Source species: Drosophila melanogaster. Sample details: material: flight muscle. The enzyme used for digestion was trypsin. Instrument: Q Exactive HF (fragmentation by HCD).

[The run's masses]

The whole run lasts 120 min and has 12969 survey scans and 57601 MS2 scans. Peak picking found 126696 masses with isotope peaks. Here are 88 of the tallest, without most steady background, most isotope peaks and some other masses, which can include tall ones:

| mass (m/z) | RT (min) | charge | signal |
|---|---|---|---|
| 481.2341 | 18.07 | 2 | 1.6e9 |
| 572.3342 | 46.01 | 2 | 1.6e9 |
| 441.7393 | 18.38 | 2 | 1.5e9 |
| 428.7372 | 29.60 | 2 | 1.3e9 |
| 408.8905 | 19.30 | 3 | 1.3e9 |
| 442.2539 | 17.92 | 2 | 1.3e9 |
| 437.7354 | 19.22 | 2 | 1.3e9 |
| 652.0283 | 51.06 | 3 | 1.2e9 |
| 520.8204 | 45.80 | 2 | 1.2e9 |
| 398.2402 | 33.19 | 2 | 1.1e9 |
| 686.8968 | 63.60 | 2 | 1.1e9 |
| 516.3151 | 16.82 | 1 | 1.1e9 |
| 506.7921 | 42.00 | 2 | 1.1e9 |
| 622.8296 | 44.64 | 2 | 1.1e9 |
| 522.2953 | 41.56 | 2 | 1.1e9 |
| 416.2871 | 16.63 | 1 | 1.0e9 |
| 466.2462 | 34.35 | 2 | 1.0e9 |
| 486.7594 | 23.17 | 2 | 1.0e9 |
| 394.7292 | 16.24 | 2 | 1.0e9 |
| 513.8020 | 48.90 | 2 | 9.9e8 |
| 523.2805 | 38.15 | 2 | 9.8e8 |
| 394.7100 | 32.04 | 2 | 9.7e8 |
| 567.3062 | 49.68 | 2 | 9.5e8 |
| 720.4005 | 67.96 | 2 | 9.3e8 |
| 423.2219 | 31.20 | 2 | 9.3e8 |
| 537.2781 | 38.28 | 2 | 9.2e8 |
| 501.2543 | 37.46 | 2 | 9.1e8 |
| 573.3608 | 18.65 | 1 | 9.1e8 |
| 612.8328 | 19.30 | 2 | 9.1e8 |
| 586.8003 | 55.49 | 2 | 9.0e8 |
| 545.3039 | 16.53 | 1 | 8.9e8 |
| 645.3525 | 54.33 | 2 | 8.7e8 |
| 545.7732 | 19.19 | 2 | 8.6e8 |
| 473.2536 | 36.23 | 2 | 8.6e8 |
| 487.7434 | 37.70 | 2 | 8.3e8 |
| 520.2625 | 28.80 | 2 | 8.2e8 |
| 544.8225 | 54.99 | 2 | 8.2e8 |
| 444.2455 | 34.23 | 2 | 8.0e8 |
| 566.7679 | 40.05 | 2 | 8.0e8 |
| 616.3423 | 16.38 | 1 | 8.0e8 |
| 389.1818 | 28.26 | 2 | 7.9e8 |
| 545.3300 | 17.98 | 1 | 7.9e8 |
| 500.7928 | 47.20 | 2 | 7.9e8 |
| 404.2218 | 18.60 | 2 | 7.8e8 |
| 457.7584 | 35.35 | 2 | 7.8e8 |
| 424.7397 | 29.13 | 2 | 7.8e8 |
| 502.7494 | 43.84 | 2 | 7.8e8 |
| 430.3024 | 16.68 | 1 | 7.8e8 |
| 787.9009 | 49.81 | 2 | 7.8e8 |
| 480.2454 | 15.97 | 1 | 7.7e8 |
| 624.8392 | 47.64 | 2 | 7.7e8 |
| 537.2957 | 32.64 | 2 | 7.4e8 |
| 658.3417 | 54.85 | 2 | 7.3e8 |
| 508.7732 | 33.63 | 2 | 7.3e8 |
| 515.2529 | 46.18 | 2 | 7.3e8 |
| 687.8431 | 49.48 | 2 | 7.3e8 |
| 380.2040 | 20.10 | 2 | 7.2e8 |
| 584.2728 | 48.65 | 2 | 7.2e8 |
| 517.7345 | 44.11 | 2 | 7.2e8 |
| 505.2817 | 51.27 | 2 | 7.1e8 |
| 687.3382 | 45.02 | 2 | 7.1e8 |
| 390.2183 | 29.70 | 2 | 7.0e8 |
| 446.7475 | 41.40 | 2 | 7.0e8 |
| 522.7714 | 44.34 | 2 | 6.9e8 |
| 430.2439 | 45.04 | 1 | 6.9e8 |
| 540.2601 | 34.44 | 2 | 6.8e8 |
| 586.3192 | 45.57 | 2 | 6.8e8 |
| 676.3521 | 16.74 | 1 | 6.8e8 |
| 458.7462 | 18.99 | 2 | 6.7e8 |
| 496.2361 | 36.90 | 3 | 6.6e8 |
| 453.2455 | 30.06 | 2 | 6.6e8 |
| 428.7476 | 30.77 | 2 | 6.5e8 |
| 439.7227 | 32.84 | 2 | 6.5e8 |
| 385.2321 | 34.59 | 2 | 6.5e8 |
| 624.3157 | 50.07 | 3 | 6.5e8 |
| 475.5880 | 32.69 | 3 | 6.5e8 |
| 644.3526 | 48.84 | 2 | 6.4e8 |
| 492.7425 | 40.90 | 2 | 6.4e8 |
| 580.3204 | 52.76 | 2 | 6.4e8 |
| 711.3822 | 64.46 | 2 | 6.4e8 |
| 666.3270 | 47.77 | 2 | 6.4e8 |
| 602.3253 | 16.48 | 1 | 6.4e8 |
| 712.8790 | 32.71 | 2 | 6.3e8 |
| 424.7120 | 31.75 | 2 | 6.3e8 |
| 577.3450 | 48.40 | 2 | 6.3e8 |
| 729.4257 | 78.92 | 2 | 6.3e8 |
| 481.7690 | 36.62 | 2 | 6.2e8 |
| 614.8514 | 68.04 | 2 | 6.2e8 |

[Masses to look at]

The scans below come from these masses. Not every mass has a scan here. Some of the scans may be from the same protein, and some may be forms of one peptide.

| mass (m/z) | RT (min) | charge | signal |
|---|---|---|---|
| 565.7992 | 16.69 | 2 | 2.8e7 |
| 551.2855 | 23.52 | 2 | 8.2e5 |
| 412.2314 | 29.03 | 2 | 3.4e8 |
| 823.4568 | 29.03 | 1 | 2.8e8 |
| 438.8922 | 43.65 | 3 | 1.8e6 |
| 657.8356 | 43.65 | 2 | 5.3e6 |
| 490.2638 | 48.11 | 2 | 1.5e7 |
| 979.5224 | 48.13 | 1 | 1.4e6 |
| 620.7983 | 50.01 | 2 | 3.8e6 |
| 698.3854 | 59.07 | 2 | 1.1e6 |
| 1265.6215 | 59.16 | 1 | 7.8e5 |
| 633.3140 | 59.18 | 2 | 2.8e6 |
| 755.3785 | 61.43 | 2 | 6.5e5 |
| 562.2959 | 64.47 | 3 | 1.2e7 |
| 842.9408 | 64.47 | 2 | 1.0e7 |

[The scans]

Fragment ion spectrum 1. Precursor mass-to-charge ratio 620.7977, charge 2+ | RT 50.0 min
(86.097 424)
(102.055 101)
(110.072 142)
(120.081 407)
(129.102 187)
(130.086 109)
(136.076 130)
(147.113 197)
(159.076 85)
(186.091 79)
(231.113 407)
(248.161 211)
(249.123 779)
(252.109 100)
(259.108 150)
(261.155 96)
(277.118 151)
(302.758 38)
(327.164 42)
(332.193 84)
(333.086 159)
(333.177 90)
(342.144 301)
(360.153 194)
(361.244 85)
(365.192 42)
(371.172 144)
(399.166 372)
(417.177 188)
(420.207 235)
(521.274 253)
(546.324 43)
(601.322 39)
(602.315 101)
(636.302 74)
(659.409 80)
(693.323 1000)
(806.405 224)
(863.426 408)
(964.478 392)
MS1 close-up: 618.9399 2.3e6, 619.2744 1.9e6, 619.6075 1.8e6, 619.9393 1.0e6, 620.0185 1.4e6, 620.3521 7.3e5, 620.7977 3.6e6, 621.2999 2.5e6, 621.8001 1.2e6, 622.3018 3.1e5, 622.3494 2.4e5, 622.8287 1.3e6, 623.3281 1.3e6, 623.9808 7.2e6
Leading candidate: EFTGLGN(deam)C(cam)LTK
Posterior probability: 99%
Protein: ADP,ATP carrier protein (sesB, Q26365)
Peaks accounted for: {"693.323": "y6", "249.123": "a2", "86.097": "imm L/I", "863.426": "y8", "120.081": "imm F", "964.478": "y9", "521.274": "y4", "806.405": "y7", "248.161": "y2", "147.113": "y1", "360.153": "b3-H2O", "417.177": "b4-H2O", "129.102": "y1-H2O", "333.086": "internal GN(deam)C(cam)", "277.118": "b2", "259.108": "b2-H2O", "130.086": "y1-NH3", "102.055": "a1", "159.076": "internal TG", "361.244": "y3", "636.302": "y5"}

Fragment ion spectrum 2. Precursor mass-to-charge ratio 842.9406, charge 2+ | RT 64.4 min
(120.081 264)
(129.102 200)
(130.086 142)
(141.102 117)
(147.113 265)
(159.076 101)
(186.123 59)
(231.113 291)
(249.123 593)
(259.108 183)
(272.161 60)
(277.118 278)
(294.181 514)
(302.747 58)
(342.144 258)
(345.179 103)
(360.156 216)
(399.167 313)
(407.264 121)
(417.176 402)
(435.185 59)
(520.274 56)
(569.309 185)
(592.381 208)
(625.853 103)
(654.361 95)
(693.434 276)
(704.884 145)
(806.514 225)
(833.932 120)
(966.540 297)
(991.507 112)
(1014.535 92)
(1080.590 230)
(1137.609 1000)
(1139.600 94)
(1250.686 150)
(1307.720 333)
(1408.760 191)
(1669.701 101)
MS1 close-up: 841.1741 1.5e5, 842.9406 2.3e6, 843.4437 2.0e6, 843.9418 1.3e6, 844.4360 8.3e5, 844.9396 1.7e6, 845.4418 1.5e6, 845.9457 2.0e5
Relative to scan 1, this peptide measures about 444.29 Da heavier. Shared peaks include scan 1's b2 and y1. Shifted by that mass: that scan's y5 to 1080.590 (y8 here), y6 to 1137.609 (y9 here), y7 to 1250.686 (y10 here), y8 to 1307.720 (y11 here), y9 to 1408.760 (y12 here).
Leading candidate: EFTGLGNC(cam)LTK(cam)IFK
Posterior probability: 90%
Protein: ADP,ATP carrier protein (sesB, Q26365)
Peaks accounted for: {"1137.609": "y9", "249.123": "a2", "294.181": "y2", "417.176": "b4-H2O", "1307.720": "y11", "966.540": "y7", "277.118": "b2", "693.434": "y5", "147.113": "y1", "120.081": "imm F", "1080.590": "y8", "806.514": "y6", "360.156": "b3-H2O", "592.381": "y4", "129.102": "y1-H2O", "1408.760": "y12", "569.309": "y9^2", "259.108": "b2-H2O", "1250.686": "y10", "704.884": "y12^2", "130.086": "y1-NH3", "407.264": "y3", "833.932": "precursor-H2O^2", "625.853": "y10^2", "159.076": "internal TG", "654.361": "y11^2", "272.161": "internal TGL", "435.185": "b4"}

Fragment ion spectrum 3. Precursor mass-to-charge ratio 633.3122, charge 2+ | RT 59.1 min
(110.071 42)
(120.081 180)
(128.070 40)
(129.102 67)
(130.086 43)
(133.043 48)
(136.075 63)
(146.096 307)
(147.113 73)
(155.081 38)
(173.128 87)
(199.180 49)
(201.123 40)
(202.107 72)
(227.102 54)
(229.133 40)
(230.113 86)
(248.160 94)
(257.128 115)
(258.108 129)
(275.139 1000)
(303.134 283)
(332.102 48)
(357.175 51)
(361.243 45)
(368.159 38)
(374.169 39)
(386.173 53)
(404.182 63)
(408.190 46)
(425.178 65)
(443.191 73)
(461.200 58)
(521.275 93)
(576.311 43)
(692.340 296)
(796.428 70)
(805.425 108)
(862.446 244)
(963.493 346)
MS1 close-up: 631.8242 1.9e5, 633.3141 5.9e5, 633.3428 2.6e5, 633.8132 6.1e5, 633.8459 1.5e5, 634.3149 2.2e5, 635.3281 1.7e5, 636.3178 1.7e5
Relative to scan 1, the neutral mass is about 25.03 Da heavier. Recurring here: that scan's y1, y2, y3 and y4.
Leading candidate: (+26)-EFTGLGNC(cam)LTK
Posterior probability: 85%
Could also be: none of these (15%)
Protein: ADP,ATP carrier protein (sesB, Q26365)
Peaks accounted for: {"275.139": "a2", "963.493": "y9", "692.340": "y6", "303.134": "b2", "862.446": "y8", "120.081": "imm F", "805.425": "y7", "248.160": "y2", "521.275": "y4", "147.113": "y1", "443.191": "b4-H2O", "129.102": "y1-H2O", "404.182": "b3", "461.200": "b4", "386.173": "b3-H2O", "332.102": "internal GNC(cam)", "133.043": "imm C(cam)", "361.243": "y3", "130.086": "y1-NH3", "128.070": "a1"}

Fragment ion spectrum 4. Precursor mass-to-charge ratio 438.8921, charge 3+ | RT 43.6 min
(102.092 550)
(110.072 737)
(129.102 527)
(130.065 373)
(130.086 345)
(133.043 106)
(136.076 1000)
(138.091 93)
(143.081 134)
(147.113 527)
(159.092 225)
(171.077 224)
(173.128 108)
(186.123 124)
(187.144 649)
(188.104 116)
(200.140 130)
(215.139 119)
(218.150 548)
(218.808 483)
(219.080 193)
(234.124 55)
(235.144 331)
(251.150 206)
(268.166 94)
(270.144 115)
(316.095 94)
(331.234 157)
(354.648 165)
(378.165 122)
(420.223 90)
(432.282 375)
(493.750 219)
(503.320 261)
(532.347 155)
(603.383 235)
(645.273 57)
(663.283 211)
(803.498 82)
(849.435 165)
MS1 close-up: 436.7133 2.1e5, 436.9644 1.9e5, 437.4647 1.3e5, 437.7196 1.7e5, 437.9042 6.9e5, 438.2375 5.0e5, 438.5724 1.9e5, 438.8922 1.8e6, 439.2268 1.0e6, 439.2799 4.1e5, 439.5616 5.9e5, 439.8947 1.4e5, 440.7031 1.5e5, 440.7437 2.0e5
Leading candidate: NTLHC(cam)WATIAK
Posterior probability: 99%
Protein: ADP,ATP carrier protein (sesB, Q26365)
Peaks accounted for: {"110.072": "imm H", "218.150": "y2", "129.102": "y1-H2O", "147.113": "y1", "432.282": "y4", "130.086": "y1-NH3", "503.320": "y5", "159.092": "imm W", "493.750": "y8^2", "849.435": "y7", "331.234": "y3", "200.140": "y2-H2O", "188.104": "a2", "133.043": "imm C(cam)"}

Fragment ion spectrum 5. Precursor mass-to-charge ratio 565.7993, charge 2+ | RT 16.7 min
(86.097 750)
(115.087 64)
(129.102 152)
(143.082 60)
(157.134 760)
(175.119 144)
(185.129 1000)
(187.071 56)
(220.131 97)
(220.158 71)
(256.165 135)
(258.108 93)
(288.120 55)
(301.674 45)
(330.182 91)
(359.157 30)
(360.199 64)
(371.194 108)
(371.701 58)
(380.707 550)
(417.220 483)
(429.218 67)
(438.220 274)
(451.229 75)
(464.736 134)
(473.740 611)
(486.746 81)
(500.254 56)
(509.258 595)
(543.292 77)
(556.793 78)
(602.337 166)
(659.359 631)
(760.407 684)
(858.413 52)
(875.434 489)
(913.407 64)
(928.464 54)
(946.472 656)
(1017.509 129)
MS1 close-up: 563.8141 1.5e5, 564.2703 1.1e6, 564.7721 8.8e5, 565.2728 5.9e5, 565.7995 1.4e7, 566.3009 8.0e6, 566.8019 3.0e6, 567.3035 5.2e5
Leading candidate: LAADTGK(cam)GGQR
Posterior probability: 75%
Could also be: none of these (25%)
Protein: ADP,ATP carrier protein (sesB, Q26365), if the peptide is right
Peaks accounted for: {"185.129": "b2", "157.134": "a2", "86.097": "imm L/I", "760.407": "y7", "946.472": "y9", "659.359": "y6", "473.740": "y9^2", "509.258": "y10^2", "380.707": "y7^2", "875.434": "y8", "417.220": "y4", "438.220": "y8^2", "602.337": "y5", "175.119": "y1", "256.165": "b3", "464.736": "y9-H2O^2", "1017.509": "y10", "371.194": "b4", "258.108": "internal AAD", "330.182": "y6^2", "556.793": "precursor-H2O^2", "429.218": "y8-H2O^2", "115.087": "internal AA-CO", "360.199": "y3", "143.082": "internal AA", "371.701": "y7-H2O^2", "500.254": "y10-H2O^2", "187.071": "internal AD", "288.120": "internal ADT", "928.464": "y9-H2O", "858.413": "y8-NH3", "301.674": "y5^2", "359.157": "internal AADT"}

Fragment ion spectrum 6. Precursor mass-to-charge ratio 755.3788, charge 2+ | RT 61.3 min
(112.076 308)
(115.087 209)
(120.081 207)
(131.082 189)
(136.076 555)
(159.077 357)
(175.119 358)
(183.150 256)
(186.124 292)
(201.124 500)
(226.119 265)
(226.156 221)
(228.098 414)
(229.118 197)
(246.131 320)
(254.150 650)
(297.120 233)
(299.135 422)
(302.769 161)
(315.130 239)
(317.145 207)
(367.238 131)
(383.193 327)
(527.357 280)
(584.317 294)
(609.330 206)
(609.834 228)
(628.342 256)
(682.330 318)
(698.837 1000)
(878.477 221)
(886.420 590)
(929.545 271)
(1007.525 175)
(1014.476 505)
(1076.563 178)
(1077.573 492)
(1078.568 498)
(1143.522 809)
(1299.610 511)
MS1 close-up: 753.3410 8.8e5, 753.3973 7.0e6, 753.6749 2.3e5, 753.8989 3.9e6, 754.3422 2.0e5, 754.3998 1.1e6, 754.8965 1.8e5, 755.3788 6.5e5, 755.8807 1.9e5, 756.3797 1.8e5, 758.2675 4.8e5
Leading candidate: IPK(fo)EQGFSSFWR
Posterior probability: 90%
Protein: ADP,ATP carrier protein (sesB, Q26365)
Peaks accounted for: {"698.837": "y11^2", "1143.522": "y9", "886.420": "y7", "1299.610": "y10", "1014.476": "y8", "175.119": "y1", "383.193": "internal PK(fo)E", "682.330": "y5", "183.150": "a2", "315.130": "internal EQG", "297.120": "internal EQG-H2O", "120.081": "imm F", "367.238": "b3"}

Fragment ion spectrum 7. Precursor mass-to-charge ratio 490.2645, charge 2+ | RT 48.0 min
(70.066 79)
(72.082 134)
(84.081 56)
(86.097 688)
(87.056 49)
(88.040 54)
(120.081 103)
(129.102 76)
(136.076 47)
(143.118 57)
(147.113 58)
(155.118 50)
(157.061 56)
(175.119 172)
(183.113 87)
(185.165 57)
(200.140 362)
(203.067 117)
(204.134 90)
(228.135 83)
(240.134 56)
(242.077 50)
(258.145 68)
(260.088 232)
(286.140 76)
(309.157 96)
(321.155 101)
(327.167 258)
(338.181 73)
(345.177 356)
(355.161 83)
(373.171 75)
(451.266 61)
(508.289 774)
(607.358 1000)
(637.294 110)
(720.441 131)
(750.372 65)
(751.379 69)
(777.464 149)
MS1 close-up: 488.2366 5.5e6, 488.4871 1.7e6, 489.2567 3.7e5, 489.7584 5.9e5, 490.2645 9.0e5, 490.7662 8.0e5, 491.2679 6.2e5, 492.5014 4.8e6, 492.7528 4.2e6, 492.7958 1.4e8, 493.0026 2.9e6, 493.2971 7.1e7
Leading candidate: SDGIVGLYR
Posterior probability: 99%
Protein: ADP,ATP carrier protein (sesB, Q26365)
Peaks accounted for: {"607.358": "y5", "508.289": "y4", "86.097": "imm L/I", "345.177": "a4", "260.088": "b3", "175.119": "y1", "777.464": "y7", "72.082": "imm V", "720.441": "y6", "203.067": "b2", "321.155": "y2-NH3", "355.161": "b4-H2O", "286.140": "internal DGI", "373.171": "b4", "338.181": "y2", "451.266": "y3", "88.040": "imm D", "242.077": "b3-H2O", "136.076": "imm Y"}

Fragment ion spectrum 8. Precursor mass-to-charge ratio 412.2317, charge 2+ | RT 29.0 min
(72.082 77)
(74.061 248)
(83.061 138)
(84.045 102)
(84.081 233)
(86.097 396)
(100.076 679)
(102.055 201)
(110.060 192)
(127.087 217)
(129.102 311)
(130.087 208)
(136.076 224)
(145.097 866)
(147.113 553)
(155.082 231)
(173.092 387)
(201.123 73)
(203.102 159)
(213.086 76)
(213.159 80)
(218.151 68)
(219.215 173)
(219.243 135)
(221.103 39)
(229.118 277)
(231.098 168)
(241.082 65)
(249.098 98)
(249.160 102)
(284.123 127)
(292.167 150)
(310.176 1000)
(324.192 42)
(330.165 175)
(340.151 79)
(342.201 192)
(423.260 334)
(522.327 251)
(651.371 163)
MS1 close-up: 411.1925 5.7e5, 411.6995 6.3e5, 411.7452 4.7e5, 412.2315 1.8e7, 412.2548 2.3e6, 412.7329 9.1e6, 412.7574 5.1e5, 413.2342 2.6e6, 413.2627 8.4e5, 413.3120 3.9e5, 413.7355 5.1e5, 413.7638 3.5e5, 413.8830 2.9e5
Leading candidate: ATEVIYK
Posterior probability: 99%
Protein: ADP,ATP carrier protein (sesB, Q26365)
Peaks accounted for: {"310.176": "y2", "145.097": "a2", "147.113": "y1", "86.097": "imm L/I", "173.092": "b2", "423.260": "y3", "129.102": "y1-H2O", "229.118": "internal EV", "522.327": "y4", "74.061": "imm T", "84.081": "imm K-NH3", "155.082": "b2-H2O", "136.076": "imm Y", "130.087": "y1-NH3", "102.055": "imm E", "342.201": "internal EVI", "330.165": "internal TEV", "231.098": "internal TE", "651.371": "y5", "203.102": "internal TE-CO", "292.167": "y2-H2O", "284.123": "b3-H2O", "84.045": "imm E-H2O", "213.159": "internal VI", "72.082": "imm V", "213.086": "internal TE-H2O", "201.123": "internal EV-CO", "324.192": "internal EVI-H2O"}

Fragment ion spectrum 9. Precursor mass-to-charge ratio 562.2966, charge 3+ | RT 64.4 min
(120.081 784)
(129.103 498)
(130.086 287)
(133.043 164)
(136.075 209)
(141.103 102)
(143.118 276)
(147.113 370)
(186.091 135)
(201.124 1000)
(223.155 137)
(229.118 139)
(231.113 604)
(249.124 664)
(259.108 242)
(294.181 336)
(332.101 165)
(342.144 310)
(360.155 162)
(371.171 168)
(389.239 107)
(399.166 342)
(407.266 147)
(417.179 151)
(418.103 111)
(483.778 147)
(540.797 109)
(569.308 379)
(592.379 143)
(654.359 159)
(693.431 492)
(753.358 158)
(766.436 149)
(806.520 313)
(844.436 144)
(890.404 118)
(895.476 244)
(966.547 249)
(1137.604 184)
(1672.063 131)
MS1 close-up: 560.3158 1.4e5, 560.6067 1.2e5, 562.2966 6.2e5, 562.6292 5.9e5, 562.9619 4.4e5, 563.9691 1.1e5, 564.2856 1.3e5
The same neutral mass as scan 2, in a different charge state and at about the same time. Shared peaks include scan 2's y3, y4, y5, y6, y7, y9, y9^2 and y11^2.
Leading candidate: EFTGLGNC(cam)LTK(cam)IFK
Posterior probability: 90%
Protein: ADP,ATP carrier protein (sesB, Q26365)
Peaks accounted for: {"120.081": "imm F", "249.124": "a2", "129.103": "y1-H2O", "693.431": "y5", "569.308": "y9^2", "147.113": "y1", "294.181": "y2", "806.520": "y6", "130.086": "y1-NH3", "966.547": "y7", "259.108": "b2-H2O", "1137.604": "y9", "332.101": "internal GNC(cam)", "133.043": "imm C(cam)", "360.155": "b3-H2O", "654.359": "y11^2", "417.179": "b4-H2O", "407.266": "y3", "483.778": "y7^2", "592.379": "y4", "540.797": "y8^2"}

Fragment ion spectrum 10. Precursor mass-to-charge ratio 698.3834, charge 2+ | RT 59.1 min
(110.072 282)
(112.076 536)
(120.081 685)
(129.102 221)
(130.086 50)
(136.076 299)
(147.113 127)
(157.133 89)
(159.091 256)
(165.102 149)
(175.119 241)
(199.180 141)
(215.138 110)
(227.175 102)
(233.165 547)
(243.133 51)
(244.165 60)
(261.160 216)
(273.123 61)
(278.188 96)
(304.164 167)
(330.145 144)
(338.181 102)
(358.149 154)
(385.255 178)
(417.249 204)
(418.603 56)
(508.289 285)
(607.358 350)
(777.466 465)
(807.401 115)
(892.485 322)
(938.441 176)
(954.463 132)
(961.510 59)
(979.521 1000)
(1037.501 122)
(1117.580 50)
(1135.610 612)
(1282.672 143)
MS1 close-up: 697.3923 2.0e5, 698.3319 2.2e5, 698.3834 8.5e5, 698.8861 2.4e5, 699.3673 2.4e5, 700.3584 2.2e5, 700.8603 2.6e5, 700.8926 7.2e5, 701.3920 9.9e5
Against scan 7, the neutral mass is about 416.24 Da heavier. Recurring here: that scan's y1, y2, y4, y5 and y7.
Leading candidate: IFK(fo)SDGIVGLYR
Posterior probability: 90%
Protein: ADP,ATP carrier protein (sesB, Q26365)
Peaks accounted for: {"979.521": "y9", "120.081": "imm F", "1135.610": "y10", "233.165": "a2", "777.466": "y7", "607.358": "y5", "892.485": "y8", "136.076": "imm Y", "508.289": "y4", "175.119": "y1", "261.160": "b2", "417.249": "b3", "304.164": "internal FK(fo)", "1282.672": "y11", "338.181": "y2", "961.510": "y9-H2O"}

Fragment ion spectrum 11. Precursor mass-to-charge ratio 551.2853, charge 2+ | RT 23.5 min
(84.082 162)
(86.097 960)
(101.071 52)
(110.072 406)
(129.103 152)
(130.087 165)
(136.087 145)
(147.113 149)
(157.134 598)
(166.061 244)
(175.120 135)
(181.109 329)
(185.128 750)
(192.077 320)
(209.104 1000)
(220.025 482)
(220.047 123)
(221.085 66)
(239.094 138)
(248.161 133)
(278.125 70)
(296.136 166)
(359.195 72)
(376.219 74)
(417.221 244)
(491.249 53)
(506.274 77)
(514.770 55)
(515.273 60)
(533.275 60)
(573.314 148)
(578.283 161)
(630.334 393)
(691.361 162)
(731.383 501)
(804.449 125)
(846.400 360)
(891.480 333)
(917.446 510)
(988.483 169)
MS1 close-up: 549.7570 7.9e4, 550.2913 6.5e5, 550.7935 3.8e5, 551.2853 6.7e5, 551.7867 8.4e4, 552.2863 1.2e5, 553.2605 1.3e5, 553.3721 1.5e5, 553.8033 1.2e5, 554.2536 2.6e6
Leading candidate: LAADTGK(fo)GGQR
Posterior probability: 90%
Protein: ADP,ATP carrier protein (sesB, Q26365)
Peaks accounted for: {"86.097": "imm L/I", "185.128": "b2", "157.134": "a2", "917.446": "y9", "731.383": "y7", "630.334": "y6", "846.400": "y8", "417.221": "y4", "988.483": "y10", "573.314": "y5", "175.120": "y1", "101.071": "imm Q"}

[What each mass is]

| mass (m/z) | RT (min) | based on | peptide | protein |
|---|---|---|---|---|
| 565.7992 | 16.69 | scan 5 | LAADTGK(cam)GGQR (uncertain) | sesB, if the peptide is right |
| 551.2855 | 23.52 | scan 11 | LAADTGK(fo)GGQR | sesB |
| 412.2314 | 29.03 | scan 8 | ATEVIYK | sesB |
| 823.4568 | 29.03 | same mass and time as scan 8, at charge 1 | ATEVIYK | sesB |
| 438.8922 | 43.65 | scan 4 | NTLHC(cam)WATIAK | sesB |
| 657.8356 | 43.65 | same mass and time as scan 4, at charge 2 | NTLHC(cam)WATIAK | sesB |
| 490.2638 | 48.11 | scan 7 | SDGIVGLYR | sesB |
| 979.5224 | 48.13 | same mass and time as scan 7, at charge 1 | SDGIVGLYR | sesB |
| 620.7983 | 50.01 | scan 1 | EFTGLGN(deam)C(cam)LTK | sesB |
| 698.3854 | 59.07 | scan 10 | IFK(fo)SDGIVGLYR | sesB |
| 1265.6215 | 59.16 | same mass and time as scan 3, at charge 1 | (+26)-EFTGLGNC(cam)LTK | sesB |
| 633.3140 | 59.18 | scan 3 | (+26)-EFTGLGNC(cam)LTK | sesB |
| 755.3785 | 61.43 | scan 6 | IPK(fo)EQGFSSFWR | sesB |
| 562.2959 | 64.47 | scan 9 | EFTGLGNC(cam)LTK(cam)IFK | sesB |
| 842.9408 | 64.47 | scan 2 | EFTGLGNC(cam)LTK(cam)IFK | sesB |

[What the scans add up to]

- Scans 1, 2, 3, 4, 6, 7, 8, 9, 10 and 11: 8 peptides of ADP,ATP carrier protein (sesB, Q26365). These scans cover residues 76-87, 156-189 and 260-277 of its 312 residues. Scan 5 may belong here too.